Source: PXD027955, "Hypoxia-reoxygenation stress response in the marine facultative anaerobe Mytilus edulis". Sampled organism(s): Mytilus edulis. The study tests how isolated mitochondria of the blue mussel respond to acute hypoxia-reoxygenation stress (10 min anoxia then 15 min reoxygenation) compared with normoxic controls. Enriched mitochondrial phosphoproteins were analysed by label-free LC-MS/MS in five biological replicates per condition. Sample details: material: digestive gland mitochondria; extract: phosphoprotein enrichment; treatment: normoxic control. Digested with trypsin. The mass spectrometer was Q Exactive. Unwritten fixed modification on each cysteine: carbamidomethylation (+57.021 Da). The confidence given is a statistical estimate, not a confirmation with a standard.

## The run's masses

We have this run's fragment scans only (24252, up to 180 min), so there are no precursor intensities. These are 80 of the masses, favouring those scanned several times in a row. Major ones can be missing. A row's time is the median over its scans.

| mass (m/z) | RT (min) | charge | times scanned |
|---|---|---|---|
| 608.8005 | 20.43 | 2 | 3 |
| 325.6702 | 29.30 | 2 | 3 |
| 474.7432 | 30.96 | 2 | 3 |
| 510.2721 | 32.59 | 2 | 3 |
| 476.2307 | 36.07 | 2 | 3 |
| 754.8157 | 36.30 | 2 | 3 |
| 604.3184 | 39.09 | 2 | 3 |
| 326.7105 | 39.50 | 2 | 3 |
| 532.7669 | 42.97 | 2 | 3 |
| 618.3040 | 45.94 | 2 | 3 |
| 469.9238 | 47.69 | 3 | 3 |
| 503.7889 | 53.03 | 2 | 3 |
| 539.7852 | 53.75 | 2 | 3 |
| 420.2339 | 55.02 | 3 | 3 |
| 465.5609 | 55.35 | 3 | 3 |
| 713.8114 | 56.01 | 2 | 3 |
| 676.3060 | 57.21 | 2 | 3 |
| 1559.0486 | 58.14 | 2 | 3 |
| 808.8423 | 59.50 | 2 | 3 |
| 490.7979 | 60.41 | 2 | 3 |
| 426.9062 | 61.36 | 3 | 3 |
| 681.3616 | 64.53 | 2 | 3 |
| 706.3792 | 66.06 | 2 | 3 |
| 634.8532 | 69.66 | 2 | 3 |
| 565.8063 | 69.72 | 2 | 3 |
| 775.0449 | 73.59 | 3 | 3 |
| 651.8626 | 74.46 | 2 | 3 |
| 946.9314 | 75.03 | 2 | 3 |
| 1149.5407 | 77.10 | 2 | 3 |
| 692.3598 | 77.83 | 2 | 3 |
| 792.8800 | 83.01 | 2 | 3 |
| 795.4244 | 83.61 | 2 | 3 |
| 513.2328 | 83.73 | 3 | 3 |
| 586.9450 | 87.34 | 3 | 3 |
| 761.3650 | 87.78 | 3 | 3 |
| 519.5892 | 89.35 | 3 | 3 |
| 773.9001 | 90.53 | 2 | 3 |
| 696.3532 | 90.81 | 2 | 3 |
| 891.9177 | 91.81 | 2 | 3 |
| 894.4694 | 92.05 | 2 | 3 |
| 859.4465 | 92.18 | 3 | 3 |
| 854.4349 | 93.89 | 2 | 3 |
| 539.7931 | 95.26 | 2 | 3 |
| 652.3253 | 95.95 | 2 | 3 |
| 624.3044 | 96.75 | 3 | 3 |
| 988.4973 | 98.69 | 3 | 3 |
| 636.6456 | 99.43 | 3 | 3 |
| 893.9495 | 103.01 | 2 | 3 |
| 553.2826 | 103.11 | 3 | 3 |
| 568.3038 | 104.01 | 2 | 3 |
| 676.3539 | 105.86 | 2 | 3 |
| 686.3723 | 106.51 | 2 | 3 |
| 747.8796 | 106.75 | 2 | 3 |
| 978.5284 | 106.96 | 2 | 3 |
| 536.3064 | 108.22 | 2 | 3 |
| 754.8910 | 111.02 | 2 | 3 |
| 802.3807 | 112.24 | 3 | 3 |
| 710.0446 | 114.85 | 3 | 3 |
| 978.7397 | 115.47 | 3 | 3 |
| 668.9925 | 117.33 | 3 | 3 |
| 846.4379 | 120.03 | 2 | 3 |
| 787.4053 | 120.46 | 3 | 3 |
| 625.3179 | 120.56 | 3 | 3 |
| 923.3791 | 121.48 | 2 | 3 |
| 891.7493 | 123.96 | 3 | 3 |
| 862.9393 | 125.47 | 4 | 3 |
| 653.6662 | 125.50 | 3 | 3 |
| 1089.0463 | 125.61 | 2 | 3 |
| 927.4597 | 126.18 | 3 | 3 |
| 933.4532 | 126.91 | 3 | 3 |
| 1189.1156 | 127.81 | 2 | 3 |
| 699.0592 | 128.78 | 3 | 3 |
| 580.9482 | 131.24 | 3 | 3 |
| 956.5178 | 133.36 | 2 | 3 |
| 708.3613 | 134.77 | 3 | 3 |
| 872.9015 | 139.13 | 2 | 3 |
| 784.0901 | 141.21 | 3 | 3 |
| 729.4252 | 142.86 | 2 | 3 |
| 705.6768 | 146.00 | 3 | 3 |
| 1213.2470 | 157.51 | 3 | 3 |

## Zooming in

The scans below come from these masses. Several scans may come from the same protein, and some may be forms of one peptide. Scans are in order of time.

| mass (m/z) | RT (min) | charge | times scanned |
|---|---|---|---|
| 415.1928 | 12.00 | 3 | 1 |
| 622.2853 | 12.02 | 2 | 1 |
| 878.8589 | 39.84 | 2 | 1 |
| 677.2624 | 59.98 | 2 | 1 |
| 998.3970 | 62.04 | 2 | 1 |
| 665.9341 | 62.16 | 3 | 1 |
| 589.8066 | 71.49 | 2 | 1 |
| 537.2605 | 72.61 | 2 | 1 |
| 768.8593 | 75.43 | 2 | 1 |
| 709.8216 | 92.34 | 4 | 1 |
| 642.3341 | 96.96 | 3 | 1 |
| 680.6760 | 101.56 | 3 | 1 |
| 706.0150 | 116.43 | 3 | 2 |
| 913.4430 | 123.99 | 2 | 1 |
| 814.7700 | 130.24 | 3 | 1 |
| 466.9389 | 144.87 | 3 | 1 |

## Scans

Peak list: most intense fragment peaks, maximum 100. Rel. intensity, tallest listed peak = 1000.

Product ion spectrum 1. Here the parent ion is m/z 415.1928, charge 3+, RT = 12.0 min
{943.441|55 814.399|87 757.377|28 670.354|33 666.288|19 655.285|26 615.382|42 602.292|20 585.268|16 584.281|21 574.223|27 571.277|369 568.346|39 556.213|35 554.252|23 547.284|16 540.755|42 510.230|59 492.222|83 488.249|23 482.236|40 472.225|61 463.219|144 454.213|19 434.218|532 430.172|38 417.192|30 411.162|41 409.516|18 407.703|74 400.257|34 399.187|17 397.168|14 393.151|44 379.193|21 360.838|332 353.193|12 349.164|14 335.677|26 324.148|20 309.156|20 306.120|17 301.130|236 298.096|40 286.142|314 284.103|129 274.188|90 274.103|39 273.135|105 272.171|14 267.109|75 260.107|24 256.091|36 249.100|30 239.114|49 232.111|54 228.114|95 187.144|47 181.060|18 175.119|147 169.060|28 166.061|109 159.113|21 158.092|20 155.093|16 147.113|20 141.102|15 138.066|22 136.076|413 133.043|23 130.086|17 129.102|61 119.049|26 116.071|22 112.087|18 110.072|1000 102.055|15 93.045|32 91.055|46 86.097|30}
Proposed peptide: YHEGSVHCVR (99%)
From: Uncharacterized protein (MEDL_47722, A0A8S3TN38)
Peaks accounted for: 175.119 (y1 +R) | 274.188 (y2 +V) | 434.218 (y3 +C) | 571.277 (y4 +H) | 286.142 (y4(2+)) | 335.677 (y5(2+) +V) | 757.377 (y6 +S) | 379.193 (y6(2+)) | 814.399 (y7 +G) | 407.703 (y7(2+)) | 943.441 (y8 +E) | 472.225 (y8(2+)) | 540.755 (y9(2+) +H) | 360.838 (y9(3+)) | 301.130 (b2 +YH) | 430.172 (b3 +E) | 574.223 (b5 +GS) | 158.092 (y1-NH3) | 417.192 (y3-NH3) | 554.252 (y4-NH3) | 399.187 (y7-NH3(2+)) | 463.219 (y8-H2O(2+)) | 556.213 (b5-H2O) | 655.285 (b6-H2O) | 273.135 (a2) | 409.516 (precursor-NH3(3+)) | 232.111 (int. CV-CO) | 239.114 (int. HE-CO) | 249.100 (int. HE-H2O) | 256.091 (int. EGS-H2O) | 260.107 (int. CV) | 267.109 (int. HE) | 274.103 (int. EGS) | 298.096 (int. HC) | 397.168 (int. VHC) | 411.162 (int. HEGS) | 102.055 (E immonium) | 110.072 (H immonium) | 112.087 (R-NH3 immonium) | 133.043 (C(cam) immonium) | 136.076 (Y immonium)

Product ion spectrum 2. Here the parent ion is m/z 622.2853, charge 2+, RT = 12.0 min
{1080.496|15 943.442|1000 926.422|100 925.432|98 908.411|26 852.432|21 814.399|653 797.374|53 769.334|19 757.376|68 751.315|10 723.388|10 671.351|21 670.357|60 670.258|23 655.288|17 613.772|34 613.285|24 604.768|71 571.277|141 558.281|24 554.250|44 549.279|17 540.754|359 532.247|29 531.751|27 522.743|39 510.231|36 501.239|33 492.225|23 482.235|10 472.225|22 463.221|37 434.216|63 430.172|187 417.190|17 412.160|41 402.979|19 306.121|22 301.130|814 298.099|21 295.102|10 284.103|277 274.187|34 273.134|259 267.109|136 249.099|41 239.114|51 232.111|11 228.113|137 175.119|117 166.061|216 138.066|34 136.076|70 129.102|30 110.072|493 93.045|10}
Same neutral mass as scan 1, at another charge and at about the same time. The peaks in common include that scan's y2, y3, y4, y6, y7, y8, y8(2+) and y9(2+).
Proposed peptide: YHEGSVHCVR (99%)
From: Uncharacterized protein (MEDL_47722, A0A8S3TN38)
Peaks accounted for: 175.119 (y1 +R) | 274.187 (y2 +V) | 434.216 (y3 +C) | 571.277 (y4 +H) | 757.376 (y6 +SV) | 814.399 (y7 +G) | 943.442 (y8 +E) | 472.225 (y8(2+)) | 1080.496 (y9 +H) | 540.754 (y9(2+)) | 301.130 (b2 +YH) | 430.172 (b3 +E) | 417.190 (y3-NH3) | 554.250 (y4-NH3) | 797.374 (y7-NH3) | 925.432 (y8-H2O) | 926.422 (y8-NH3) | 463.221 (y8-H2O(2+)) | 531.751 (y9-H2O(2+)) | 412.160 (b3-H2O) | 655.288 (b6-H2O) | 273.134 (a2) | 613.285 (precursor-H2O(2+)) | 613.772 (precursor-NH3(2+)) | 239.114 (int. HE-CO) | 249.099 (int. HE-H2O) | 267.109 (int. HE) | 298.099 (int. HC) | 110.072 (H immonium) | 136.076 (Y immonium) | 532.247 (y9-H2O(2+) 13C)

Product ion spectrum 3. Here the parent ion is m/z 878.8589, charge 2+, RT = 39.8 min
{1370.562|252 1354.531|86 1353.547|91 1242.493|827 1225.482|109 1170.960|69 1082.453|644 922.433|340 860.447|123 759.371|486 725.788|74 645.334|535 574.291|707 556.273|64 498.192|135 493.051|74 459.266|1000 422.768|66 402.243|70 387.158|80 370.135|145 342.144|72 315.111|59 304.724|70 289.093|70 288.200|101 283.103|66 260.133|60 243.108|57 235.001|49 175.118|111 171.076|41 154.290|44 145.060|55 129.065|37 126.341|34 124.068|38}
Proposed peptide: SGAGNQCCYDANGNLR (99%)
From: Uncharacterized protein (MEDL_47722, A0A8S3TN38)
Peaks accounted for: 175.118 (y1 +R) | 288.200 (y2 +L) | 402.243 (y3 +N) | 459.266 (y4 +G) | 759.371 (y7 +DAN) | 922.433 (y8 +Y) | 1082.453 (y9 +C) | 1242.493 (y10 +C) | 1370.562 (y11 +Q) | 145.060 (b2 +SG) | 387.158 (b5 +AGN) | 370.135 (b5-NH3) | 498.192 (b6-NH3) | 129.065 (int. GA) | 243.108 (int. NQ) | 289.093 (int. QC)

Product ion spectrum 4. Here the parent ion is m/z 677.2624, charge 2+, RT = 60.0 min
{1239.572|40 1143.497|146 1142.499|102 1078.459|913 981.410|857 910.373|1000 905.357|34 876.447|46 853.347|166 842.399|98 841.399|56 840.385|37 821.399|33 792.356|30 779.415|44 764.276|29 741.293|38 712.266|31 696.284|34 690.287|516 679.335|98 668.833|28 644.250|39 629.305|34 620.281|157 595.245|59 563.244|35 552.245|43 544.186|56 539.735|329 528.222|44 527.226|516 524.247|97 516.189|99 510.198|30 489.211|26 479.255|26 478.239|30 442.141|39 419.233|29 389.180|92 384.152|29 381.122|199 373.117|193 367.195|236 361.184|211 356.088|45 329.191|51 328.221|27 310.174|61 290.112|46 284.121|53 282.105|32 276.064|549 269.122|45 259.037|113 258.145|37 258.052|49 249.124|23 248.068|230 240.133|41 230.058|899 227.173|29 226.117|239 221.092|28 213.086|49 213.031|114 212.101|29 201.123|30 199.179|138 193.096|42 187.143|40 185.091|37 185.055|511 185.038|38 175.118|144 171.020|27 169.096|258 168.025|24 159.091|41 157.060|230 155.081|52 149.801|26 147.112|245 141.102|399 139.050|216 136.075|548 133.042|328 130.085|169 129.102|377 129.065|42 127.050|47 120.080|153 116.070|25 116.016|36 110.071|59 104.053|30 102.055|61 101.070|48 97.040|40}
Proposed peptide: CDPAGYYCGYK (99%)
From: Proteasome subunit alpha type (MEDL_52986, A0A8S3UDH9)
Peaks accounted for: 147.112 (y1 +K) | 310.174 (y2 +Y) | 367.195 (y3 +G) | 527.226 (y4 +C) | 690.287 (y5 +Y) | 853.347 (y6 +Y) | 910.373 (y7 +G) | 981.410 (y8 +A) | 1078.459 (y9 +P) | 539.735 (y9(2+)) | 276.064 (b2 +CD) | 373.117 (b3 +P) | 129.102 (y1-H2O) | 130.085 (y1-NH3) | 510.198 (y4-NH3) | 258.052 (b2-H2O) | 133.042 (a1) | 248.068 (a2) | 101.070 (int. AG-CO) | 129.065 (int. AG) | 141.102 (int. PA-CO) | 169.096 (int. PA) | 185.091 (int. DP-CO) | 193.096 (int. GY-CO) | 213.086 (int. DP) | 221.092 (int. GY) | 226.117 (int. PAG) | 284.121 (int. DPA) | 381.122 (int. YCG) | 384.152 (int. GYY) | 389.180 (int. PAGY) | 544.186 (int. GYYC) | 552.245 (int. PAGYY) | 136.075 (Y immonium)

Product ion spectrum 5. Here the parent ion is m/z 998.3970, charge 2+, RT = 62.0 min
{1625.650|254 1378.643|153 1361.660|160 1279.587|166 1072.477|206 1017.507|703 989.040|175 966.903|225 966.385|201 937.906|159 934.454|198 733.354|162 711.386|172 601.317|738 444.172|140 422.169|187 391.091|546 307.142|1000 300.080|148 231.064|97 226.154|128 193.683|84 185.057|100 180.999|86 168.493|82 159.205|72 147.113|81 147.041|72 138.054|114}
Proposed peptide: DCDYYM[+15.9949]DQRPTIDCK (99%)
From: Uncharacterized protein (MEDL_47722, A0A8S3TN38)
Peaks accounted for: 147.113 (y1 +K) | 307.142 (y2 +C) | 422.169 (y3 +D) | 733.354 (y6 +PTI) | 1017.507 (y8 +QR) | 1279.587 (y10 +M[+15.9949]D) | 391.091 (b3 +DCD) | 1378.643 (y11-CH4SO) | 1625.650 (b13-CH4SO)

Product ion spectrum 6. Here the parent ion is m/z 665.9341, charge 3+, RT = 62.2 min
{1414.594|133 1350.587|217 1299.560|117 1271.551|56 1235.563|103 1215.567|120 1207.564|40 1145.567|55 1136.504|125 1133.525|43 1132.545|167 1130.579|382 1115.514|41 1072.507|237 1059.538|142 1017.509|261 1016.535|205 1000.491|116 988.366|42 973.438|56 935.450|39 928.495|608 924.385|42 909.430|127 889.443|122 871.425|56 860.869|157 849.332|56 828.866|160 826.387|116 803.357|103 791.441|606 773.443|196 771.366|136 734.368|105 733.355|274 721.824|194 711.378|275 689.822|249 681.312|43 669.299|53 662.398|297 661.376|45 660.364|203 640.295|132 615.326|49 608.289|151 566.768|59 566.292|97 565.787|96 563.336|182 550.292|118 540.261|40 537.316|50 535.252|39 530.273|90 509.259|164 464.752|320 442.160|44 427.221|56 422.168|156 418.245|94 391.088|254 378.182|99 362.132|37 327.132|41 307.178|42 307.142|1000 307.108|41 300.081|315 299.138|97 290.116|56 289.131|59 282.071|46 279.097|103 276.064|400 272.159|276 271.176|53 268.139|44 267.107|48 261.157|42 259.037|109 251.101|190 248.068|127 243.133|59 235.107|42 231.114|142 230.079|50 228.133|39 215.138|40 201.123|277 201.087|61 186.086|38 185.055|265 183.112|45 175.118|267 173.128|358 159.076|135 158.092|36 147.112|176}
The same neutral mass as scan 5, in a different charge state and at about the same time. Recurring here: that scan's b3, y1, y2, y3, y6 and y8.
Proposed peptide: DCDYYM[+15.9949]DQRPTIDCK (99%)
From: Uncharacterized protein (MEDL_47722, A0A8S3TN38)
Peaks accounted for: 147.112 (y1 +K) | 307.142 (y2 +C) | 422.168 (y3 +D) | 535.252 (y4 +I) | 733.355 (y6 +PT) | 889.443 (y7 +R) | 1017.509 (y8 +Q) | 509.259 (y8(2+)) | 1132.545 (y9 +D) | 566.768 (y9(2+)) | 640.295 (y10(2+) +M[+15.9949]) | 721.824 (y11(2+) +Y) | 803.357 (y12(2+) +Y) | 860.869 (y13(2+) +D) | 276.064 (b2 +DC) | 391.088 (b3 +D) | 289.131 (y2-H2O) | 290.116 (y2-NH3) | 1000.491 (y8-NH3) | 1115.514 (y9-NH3) | 1215.567 (y10-CH4SO) | 608.289 (y10-CH4SO(2+)) | 689.822 (y11-CH4SO(2+)) | 828.866 (y13-CH4SO(2+)) | 248.068 (a2) | 442.160 (int. DYY)

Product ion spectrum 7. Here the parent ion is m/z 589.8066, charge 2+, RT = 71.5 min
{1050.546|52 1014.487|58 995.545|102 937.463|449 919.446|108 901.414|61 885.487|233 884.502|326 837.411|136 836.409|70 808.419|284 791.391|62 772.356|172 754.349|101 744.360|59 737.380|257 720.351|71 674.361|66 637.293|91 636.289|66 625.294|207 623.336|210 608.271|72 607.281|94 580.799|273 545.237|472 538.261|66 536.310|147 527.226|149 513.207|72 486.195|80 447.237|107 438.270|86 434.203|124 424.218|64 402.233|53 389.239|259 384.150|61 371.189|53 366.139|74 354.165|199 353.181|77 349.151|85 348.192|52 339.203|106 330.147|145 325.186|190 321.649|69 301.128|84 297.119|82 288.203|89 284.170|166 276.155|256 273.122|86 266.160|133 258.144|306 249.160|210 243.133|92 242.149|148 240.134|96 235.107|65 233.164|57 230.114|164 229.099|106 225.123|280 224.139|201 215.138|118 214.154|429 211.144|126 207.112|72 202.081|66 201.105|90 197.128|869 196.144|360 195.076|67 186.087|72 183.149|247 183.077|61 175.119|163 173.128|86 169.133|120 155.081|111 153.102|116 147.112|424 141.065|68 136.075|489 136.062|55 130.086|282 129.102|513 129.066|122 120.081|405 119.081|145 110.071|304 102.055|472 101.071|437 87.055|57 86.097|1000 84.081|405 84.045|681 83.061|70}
Proposed peptide: QLEANSFLEK (99%)
From: Proteasome subunit alpha type (MEDL_52986, A0A8S3UDH9)
Peaks accounted for: 147.112 (y1 +K) | 276.155 (y2 +E) | 389.239 (y3 +L) | 536.310 (y4 +F) | 623.336 (y5 +S) | 737.380 (y6 +N) | 808.419 (y7 +A) | 937.463 (y8 +E) | 1050.546 (y9 +L) | 242.149 (b2 +QL) | 371.189 (b3 +E) | 129.102 (y1-H2O) | 130.086 (y1-NH3) | 258.144 (y2-H2O) | 720.351 (y6-NH3) | 791.391 (y7-NH3) | 919.446 (y8-H2O) | 224.139 (b2-H2O) | 225.123 (b2-NH3) | 353.181 (b3-H2O) | 354.165 (b3-NH3) | 424.218 (b4-H2O) | 538.261 (b5-H2O) | 625.294 (b6-H2O) | 772.356 (b7-H2O) | 1014.487 (b9-H2O) | 101.071 (a1) | 214.154 (a2) | 580.799 (precursor-H2O(2+)) | 348.192 (int. SFL) | 349.151 (int. NSF) | 84.045 (E-H2O immonium) | 84.081 (K-NH3 immonium) | 86.097 (L/I immonium) | 87.055 (N immonium) | 102.055 (E immonium) | 120.081 (F immonium)

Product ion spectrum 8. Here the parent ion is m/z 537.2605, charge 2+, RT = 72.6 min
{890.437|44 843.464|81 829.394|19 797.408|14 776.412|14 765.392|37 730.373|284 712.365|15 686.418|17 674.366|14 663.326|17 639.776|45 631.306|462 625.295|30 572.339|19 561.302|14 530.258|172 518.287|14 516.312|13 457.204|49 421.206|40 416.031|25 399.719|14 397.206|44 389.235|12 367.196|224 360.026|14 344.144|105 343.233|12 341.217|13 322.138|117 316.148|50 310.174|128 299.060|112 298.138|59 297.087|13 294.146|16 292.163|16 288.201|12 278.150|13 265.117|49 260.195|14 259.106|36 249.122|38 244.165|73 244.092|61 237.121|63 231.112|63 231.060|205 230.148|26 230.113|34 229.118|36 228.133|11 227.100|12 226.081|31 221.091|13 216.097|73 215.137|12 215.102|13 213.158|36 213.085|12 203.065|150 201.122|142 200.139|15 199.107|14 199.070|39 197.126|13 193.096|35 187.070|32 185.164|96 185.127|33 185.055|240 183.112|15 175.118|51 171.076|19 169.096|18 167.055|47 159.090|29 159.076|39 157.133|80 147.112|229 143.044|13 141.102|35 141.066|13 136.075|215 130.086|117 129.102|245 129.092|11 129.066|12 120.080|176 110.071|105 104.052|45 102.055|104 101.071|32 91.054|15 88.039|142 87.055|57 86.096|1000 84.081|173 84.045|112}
Proposed peptide: DDLVTYGYK (99%)
From: Uncharacterized protein (MEDL_47722, A0A8S3TN38)
Peaks accounted for: 147.112 (y1 +K) | 310.174 (y2 +Y) | 367.196 (y3 +G) | 530.258 (y4 +Y) | 631.306 (y5 +T) | 730.373 (y6 +V) | 843.464 (y7 +L) | 231.060 (b2 +DD) | 344.144 (b3 +L) | 129.102 (y1-H2O) | 130.086 (y1-NH3) | 292.163 (y2-H2O) | 712.365 (y6-H2O) | 88.039 (a1) | 203.065 (a2) | 316.148 (a3) | 183.112 (int. VT-H2O) | 185.164 (int. LV-CO) | 193.096 (int. YG-CO) | 201.122 (int. VT) | 213.158 (int. LV) | 221.091 (int. YG) | 229.118 (int. DL) | 237.121 (int. TY-CO) | 265.117 (int. TY) | 322.138 (int. TYG) | 421.206 (int. VTYG) | 84.081 (K-NH3 immonium) | 86.096 (L/I immonium) | 136.075 (Y immonium)

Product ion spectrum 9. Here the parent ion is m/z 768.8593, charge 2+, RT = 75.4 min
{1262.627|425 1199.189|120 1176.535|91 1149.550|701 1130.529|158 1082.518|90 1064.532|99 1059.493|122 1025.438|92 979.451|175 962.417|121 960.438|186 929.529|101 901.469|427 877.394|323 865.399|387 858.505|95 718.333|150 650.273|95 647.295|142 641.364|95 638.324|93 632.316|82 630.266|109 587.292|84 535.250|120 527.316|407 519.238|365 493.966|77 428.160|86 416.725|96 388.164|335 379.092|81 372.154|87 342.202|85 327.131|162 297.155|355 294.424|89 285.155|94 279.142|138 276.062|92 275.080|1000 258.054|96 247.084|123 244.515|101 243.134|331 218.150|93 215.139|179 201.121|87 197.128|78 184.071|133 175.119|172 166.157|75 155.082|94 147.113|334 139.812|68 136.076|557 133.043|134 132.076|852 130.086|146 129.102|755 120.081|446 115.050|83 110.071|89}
Proposed peptide: NCIGLNFAQNEEK (99%)
From: CYP4B1 (MEDL_1267, A0A8S3PP86)
Peaks accounted for: 147.113 (y1 +K) | 519.238 (y4 +NEE) | 647.295 (y5 +Q) | 718.333 (y6 +A) | 865.399 (y7 +F) | 979.451 (y8 +N) | 1149.550 (y10 +GL) | 1262.627 (y11 +I) | 275.080 (b2 +NC) | 388.164 (b3 +I) | 129.102 (y1-H2O) | 130.086 (y1-NH3) | 630.266 (y5-NH3) | 962.417 (y8-NH3) | 258.054 (b2-NH3) | 428.160 (b4-NH3) | 247.084 (a2) | 285.155 (int. GLN) | 120.081 (F immonium) | 133.043 (C(cam) immonium)

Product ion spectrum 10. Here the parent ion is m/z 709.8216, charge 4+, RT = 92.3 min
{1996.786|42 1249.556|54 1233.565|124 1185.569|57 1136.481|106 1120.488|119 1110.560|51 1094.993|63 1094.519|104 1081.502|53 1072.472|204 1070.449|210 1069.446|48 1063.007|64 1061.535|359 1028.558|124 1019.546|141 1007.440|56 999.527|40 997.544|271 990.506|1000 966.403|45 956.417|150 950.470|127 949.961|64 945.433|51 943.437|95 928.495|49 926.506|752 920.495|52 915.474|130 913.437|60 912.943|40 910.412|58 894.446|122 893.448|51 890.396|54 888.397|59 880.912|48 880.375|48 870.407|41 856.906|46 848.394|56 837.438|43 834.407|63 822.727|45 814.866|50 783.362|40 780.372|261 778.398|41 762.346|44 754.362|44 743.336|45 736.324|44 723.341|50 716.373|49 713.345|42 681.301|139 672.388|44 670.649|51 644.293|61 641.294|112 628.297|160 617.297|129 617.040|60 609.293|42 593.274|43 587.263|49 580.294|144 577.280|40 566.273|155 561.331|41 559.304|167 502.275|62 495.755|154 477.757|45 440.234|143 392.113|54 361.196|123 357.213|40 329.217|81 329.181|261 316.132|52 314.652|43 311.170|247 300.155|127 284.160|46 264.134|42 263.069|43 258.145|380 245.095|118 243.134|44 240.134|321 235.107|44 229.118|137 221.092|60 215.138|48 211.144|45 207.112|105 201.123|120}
Proposed peptide: GYSPPM[+15.9949]PAMIFGQGHIETFDGM[+15.9949]HQR (40%); else GYSPPM[+15.9949]PAM[+15.9949]IFGQGHIETFDGMHQR (20%); else GYSPPMPAM[+15.9949]IFGQGHIETFDGM[+15.9949]HQR (20%)
Too few site-determining ions to place the modification firmly.
From: Uncharacterized protein (MEDL_47722, A0A8S3TN38)
Peaks accounted for, taking the likeliest candidate: 440.234 (y3 +HQR) | 587.263 (y4 +M[+15.9949]) | 644.293 (y5 +G) | 1007.440 (y8 +TFD) | 1136.481 (y9 +E) | 1249.556 (y10 +I) | 814.866 (y14(2+)) | 888.397 (y15(2+) +F) | 1094.519 (y19(2+)) | 221.092 (b2 +GY) | 580.294 (y5-CH4SO) | 943.437 (y8-CH4SO) | 1185.569 (y10-CH4SO)

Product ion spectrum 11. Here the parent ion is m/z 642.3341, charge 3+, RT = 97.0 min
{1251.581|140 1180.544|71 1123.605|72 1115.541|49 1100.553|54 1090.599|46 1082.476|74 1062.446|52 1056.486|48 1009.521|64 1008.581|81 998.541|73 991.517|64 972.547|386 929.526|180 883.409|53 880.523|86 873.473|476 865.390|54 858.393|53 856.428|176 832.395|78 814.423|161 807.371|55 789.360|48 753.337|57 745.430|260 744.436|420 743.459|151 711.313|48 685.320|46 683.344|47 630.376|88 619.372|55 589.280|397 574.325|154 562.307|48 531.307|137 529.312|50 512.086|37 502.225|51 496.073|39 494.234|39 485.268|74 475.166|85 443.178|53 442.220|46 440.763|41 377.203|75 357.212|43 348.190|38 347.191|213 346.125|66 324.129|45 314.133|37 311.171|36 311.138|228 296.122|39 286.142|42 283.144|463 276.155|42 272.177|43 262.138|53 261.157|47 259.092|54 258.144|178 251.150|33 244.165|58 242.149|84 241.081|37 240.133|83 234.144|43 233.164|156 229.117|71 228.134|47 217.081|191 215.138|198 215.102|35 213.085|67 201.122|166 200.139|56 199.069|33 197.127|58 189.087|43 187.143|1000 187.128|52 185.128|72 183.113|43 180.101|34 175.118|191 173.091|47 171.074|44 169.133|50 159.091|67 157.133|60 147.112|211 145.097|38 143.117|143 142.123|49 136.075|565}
Proposed peptide: TLSEEEIDQHLVAIAEK (99%)
From: Proteasome subunit alpha type (MEDL_52986, A0A8S3UDH9)
Peaks accounted for: 147.112 (y1 +K) | 276.155 (y2 +E) | 347.191 (y3 +A) | 531.307 (y5 +AI) | 630.376 (y6 +V) | 743.459 (y7 +L) | 880.523 (y8 +H) | 440.763 (y8(2+)) | 1008.581 (y9 +Q) | 1123.605 (y10 +D) | 562.307 (y10(2+)) | 215.138 (b2 +TL) | 258.144 (y2-H2O) | 197.127 (b2-H2O) | 187.143 (a2) | 346.125 (int. SEE) | 475.166 (int. SEEE) | 494.234 (int. IDQH)

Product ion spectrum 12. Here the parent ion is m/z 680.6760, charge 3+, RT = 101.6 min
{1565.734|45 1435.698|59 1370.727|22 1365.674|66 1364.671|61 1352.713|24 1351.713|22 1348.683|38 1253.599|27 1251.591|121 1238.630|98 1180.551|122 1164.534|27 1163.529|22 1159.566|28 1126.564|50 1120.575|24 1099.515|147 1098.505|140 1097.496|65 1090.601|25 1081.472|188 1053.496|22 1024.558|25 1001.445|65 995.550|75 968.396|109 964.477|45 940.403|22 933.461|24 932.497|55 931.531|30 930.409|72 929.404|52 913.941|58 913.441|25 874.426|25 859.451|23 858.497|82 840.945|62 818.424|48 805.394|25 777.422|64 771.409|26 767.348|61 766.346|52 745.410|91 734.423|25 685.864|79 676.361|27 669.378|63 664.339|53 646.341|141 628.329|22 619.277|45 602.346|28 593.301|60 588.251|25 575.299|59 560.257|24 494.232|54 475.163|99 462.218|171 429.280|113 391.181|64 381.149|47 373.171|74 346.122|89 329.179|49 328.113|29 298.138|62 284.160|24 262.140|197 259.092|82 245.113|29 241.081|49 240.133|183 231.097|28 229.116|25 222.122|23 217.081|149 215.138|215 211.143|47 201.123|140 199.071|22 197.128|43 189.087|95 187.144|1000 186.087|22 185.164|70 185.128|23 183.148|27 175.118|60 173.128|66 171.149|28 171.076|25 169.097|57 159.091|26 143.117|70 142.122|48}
Compared with scan 11, this peptide measures about 115.03 Da heavier. The peaks in common include scan 11's b2. Moved by the same mass: that scan's y1 to 262.140 (y2 here), y2 to 391.181 (y3 here), y3 to 462.218 (y4 here), y5 to 646.341 (y6 here), y6 to 745.410 (y7 here).
Proposed peptide: TLSEEEIDQHLVAIAEKD (99%)
From: Proteasome subunit alpha type (MEDL_52986, A0A8S3UDH9)
Peaks accounted for: 262.140 (y2 +KD) | 391.181 (y3 +E) | 462.218 (y4 +A) | 575.299 (y5 +I) | 646.341 (y6 +A) | 745.410 (y7 +V) | 858.497 (y8 +L) | 995.550 (y9 +H) | 1238.630 (y11 +DQ) | 1351.713 (y12 +I) | 676.361 (y12(2+)) | 805.394 (y14(2+) +EE) | 913.441 (y16(2+) +SE) | 215.138 (b2 +TL) | 560.257 (b5 +SEE) | 245.113 (y2-NH3) | 373.171 (y3-H2O) | 628.329 (y6-H2O) | 197.128 (b2-H2O) | 284.160 (b3-H2O) | 1164.534 (b10-H2O) | 187.144 (a2) | 328.113 (int. SEE-H2O) | 329.179 (int. AEK) | 346.122 (int. SEE) | 381.149 (int. DQH) | 475.163 (int. SEEE) | 494.232 (int. IDQH) | 1352.713 (y12 13C)
Apparently also in the isolation window: LVNNSVITVPAYFNDSQR, 3+, precursor 679.68. Ions: 175.118 (y1) | 619.277 (y5) | 766.346 (y6) | 929.404 (y7) | 1097.496 (y9)

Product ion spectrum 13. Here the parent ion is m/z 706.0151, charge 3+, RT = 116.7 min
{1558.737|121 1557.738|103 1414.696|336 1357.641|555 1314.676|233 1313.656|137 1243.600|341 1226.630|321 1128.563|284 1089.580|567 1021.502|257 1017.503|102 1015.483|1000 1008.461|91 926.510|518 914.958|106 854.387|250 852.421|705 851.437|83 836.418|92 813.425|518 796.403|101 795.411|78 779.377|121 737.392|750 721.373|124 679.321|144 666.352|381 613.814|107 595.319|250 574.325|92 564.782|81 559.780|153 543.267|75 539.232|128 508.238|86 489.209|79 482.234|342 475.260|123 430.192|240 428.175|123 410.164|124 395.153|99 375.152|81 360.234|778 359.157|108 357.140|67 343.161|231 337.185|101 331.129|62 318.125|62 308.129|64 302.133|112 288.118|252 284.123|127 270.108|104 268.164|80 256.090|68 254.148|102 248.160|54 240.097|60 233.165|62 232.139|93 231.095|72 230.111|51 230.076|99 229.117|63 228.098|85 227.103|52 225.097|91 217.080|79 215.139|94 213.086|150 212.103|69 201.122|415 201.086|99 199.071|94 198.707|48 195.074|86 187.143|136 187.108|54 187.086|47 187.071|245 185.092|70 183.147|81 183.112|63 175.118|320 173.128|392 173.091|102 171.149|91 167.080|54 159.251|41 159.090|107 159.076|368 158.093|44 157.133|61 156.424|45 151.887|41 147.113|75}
Proposed peptide: TGEAETITSHYLFALGSYR (99%)
From: ER lumen protein-retaining receptor (MEDL_31419, A0A8S3SLK5)
Peaks accounted for: 175.118 (y1 +R) | 482.234 (y4 +GSY) | 595.319 (y5 +L) | 666.352 (y6 +A) | 813.425 (y7 +F) | 926.510 (y8 +L) | 1089.580 (y9 +Y) | 1226.630 (y10 +H) | 613.814 (y10(2+)) | 1313.656 (y11 +S) | 1414.696 (y12 +T) | 914.958 (y16(2+)) | 159.076 (b2 +TG) | 288.118 (b3 +E) | 359.157 (b4 +A) | 158.093 (y1-NH3) | 795.411 (y7-H2O) | 796.403 (y7-NH3) | 270.108 (b3-H2O) | 284.123 (int. AET-H2O) | 302.133 (int. AET) | 489.209 (int. TSHY)

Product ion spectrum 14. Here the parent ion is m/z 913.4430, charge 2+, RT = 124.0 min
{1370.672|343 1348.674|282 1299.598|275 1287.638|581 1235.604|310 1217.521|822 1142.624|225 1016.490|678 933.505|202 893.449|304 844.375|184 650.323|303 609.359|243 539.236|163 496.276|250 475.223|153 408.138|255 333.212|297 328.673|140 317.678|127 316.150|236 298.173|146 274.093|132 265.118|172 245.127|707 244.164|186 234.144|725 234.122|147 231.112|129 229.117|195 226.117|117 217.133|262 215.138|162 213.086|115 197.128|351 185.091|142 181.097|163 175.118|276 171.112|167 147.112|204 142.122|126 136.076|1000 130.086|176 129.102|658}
Proposed peptide: FPFM[+15.9949]GTIYEN[+0.9840]LYVSK (95%)
From: Uncharacterized protein (MEDL_47722, A0A8S3TN38)
Peaks accounted for: 147.112 (y1 +K) | 234.144 (y2 +S) | 333.212 (y3 +V) | 496.276 (y4 +Y) | 609.359 (y5 +L) | 1016.490 (y8 +YEN[+0.9840]) | 1287.638 (y11 +GTI) | 245.127 (b2 +FP) | 539.236 (b4 +FM[+15.9949]) | 1217.521 (b10) | 129.102 (y1-H2O) | 130.086 (y1-NH3) | 1370.672 (y12-CH4SO) | 217.133 (a2) | 197.128 (int. TI-H2O) | 215.138 (int. TI) | 229.117 (int. N[+0.9840]L) | 408.138 (int. YEN[+0.9840]) | 136.076 (Y immonium)

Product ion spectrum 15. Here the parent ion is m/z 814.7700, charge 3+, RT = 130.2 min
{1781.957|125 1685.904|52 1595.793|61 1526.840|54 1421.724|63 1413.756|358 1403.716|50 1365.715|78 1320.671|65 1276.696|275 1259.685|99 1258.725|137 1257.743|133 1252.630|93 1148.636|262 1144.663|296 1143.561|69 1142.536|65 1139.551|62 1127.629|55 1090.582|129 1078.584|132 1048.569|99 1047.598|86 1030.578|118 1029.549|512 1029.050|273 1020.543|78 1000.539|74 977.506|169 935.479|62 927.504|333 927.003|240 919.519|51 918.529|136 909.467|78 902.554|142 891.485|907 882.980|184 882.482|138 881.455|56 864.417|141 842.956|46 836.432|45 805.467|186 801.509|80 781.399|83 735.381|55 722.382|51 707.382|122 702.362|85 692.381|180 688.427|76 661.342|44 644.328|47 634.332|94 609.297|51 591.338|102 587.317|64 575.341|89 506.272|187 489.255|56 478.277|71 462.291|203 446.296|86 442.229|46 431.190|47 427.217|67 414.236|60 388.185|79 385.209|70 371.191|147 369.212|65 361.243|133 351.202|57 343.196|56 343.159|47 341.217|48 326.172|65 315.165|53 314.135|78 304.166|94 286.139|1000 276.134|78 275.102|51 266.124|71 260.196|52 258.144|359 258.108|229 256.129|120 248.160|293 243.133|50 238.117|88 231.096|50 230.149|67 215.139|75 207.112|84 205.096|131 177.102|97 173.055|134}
Proposed peptide: DGLVGFAPGTLHQTEILTETLTK with an M+1 precursor (99%)
From: Uncharacterized protein (MEDL_47722, A0A8S3TN38)
Peaks accounted for: 248.160 (y2 +TK) | 361.243 (y3 +L) | 462.291 (y4 +T) | 591.338 (y5 +E) | 692.381 (y6 +T) | 805.467 (y7 +L) | 1047.598 (y9 +EI) | 1148.636 (y10 +T) | 1276.696 (y11 +Q) | 1413.756 (y12 +H) | 707.382 (y12(2+)) | 1526.840 (y13 +L) | 842.956 (y15(2+) +GT) | 1781.957 (y16 +P) | 891.485 (y16(2+)) | 927.003 (y17(2+) +A) | 1000.539 (y18(2+) +F) | 1029.050 (y19(2+) +G) | 1078.584 (y20(2+) +V) | 173.055 (b2 +DG) | 286.139 (b3 +L) | 385.209 (b4 +V) | 442.229 (b5 +G) | 230.149 (y2-H2O) | 882.482 (y16-H2O(2+)) | 1020.543 (y19-NH3(2+)) | 258.144 (a3) | 414.236 (a5) | 177.102 (int. GF-CO) | 205.096 (int. GF) | 215.139 (int. TL) | 231.096 (int. TE) | 238.117 (int. PGT-H2O) | 243.133 (int. EI) | 256.129 (int. PGT) | 266.124 (int. HQ) | 276.134 (int. GFA) | 304.166 (int. VGF) | 369.212 (int. PGTL) | 506.272 (int. PGTLH) | 634.332 (int. PGTLHQ) | 882.980 (y16-H2O(2+) 13C) | 927.504 (y17(2+) 13C) | 1029.549 (y19(2+) 13C)

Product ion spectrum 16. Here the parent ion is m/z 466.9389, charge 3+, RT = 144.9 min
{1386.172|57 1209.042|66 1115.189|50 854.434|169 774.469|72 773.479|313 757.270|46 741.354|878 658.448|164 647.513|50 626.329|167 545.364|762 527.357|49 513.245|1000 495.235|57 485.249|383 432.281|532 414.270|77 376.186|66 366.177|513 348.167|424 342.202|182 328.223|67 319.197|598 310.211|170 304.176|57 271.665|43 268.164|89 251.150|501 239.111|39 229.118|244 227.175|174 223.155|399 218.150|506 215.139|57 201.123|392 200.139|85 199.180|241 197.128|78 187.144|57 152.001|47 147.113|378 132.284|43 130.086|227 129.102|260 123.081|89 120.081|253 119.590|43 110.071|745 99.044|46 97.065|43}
Proposed peptide: HLDFLDILITAK (70%); else HLDFLDILLTAK (25%)
Leucine and isoleucine cannot be told apart here.
From: CYP4B1 (MEDL_1267, A0A8S3PP86)
Peaks accounted for, taking the likeliest candidate: 147.113 (y1 +K) | 218.150 (y2 +A) | 319.197 (y3 +T) | 432.281 (y4 +I) | 545.364 (y5 +L) | 658.448 (y6 +I) | 773.479 (y7 +D) | 251.150 (b2 +HL) | 366.177 (b3 +D) | 513.245 (b4 +F) | 626.329 (b5 +L) | 741.354 (b6 +D) | 854.434 (b7 +I) | 129.102 (y1-H2O) | 130.086 (y1-NH3) | 200.139 (y2-H2O) | 201.123 (y2-NH3) | 414.270 (y4-H2O) | 527.357 (y5-H2O) | 348.167 (b3-H2O) | 495.235 (b4-H2O) | 223.155 (a2) | 485.249 (a4) | 187.144 (int. IT-CO) | 197.128 (int. IT-H2O) | 199.180 (int. IL-CO) | 215.139 (int. IT) | 227.175 (int. IL) | 229.118 (int. LD) | 310.211 (int. LIT-H2O) | 328.223 (int. LIT) | 342.202 (int. LDI) | 376.186 (int. LDF) | 110.071 (H immonium) | 120.081 (F immonium)

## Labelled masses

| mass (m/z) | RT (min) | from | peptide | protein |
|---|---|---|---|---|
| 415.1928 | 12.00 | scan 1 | YHEGSVHCVR | Uncharacterized protein (A0A8S3TN38) |
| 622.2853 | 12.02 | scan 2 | YHEGSVHCVR | Uncharacterized protein (A0A8S3TN38) |
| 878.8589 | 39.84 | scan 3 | SGAGNQCCYDANGNLR | Uncharacterized protein (A0A8S3TN38) |
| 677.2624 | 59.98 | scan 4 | CDPAGYYCGYK | Proteasome subunit alpha type (A0A8S3UDH9) |
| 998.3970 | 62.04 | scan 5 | DCDYYM[+15.9949]DQRPTIDCK | Uncharacterized protein (A0A8S3TN38) |
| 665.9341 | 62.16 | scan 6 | DCDYYM[+15.9949]DQRPTIDCK | Uncharacterized protein (A0A8S3TN38) |
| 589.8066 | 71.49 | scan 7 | QLEANSFLEK | Proteasome subunit alpha type (A0A8S3UDH9) |
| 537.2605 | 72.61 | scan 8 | DDLVTYGYK | Uncharacterized protein (A0A8S3TN38) |
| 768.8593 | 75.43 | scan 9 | NCIGLNFAQNEEK | CYP4B1 (A0A8S3PP86) |
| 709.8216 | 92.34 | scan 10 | GYSPPM[+15.9949]PAMIFGQGHIETFDGM[+15.9949]HQR (site uncertain) | Uncharacterized protein (A0A8S3TN38) |
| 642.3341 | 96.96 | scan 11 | TLSEEEIDQHLVAIAEK | Proteasome subunit alpha type (A0A8S3UDH9) |
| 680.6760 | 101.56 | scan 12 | TLSEEEIDQHLVAIAEKD | Proteasome subunit alpha type (A0A8S3UDH9) |
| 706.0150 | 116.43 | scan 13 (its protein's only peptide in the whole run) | TGEAETITSHYLFALGSYR | ER lumen protein-retaining receptor (A0A8S3SLK5) (rests on one peptide) |
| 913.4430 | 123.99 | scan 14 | FPFM[+15.9949]GTIYEN[+0.9840]LYVSK | Uncharacterized protein (A0A8S3TN38) |
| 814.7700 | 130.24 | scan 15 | DGLVGFAPGTLHQTEILTETLTK with an M+1 precursor | Uncharacterized protein (A0A8S3TN38) |
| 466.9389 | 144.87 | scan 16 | HLDFLDILITAK (I or L uncertain) | CYP4B1 (A0A8S3PP86) |

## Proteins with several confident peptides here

- Scans 1, 2, 3, 5, 6, 8, 10, 14 and 15: 7 peptides of Uncharacterized protein (MEDL_47722, A0A8S3TN38). These scans cover residues 49-86, 323-331, 477-486, 493-508 and 560-599 of its 1950 residues.
- Scans 4, 7, 11 and 12: 4 peptides of Proteasome subunit alpha type (MEDL_52986, A0A8S3UDH9). These scans cover residues 154-164, 172-181 and 229-246 of its 246 residues.
- Scans 9 and 16: 2 peptides of CYP4B1 (MEDL_1267, A0A8S3PP86). These scans cover residues 257-268 and 426-438 of its 490 residues.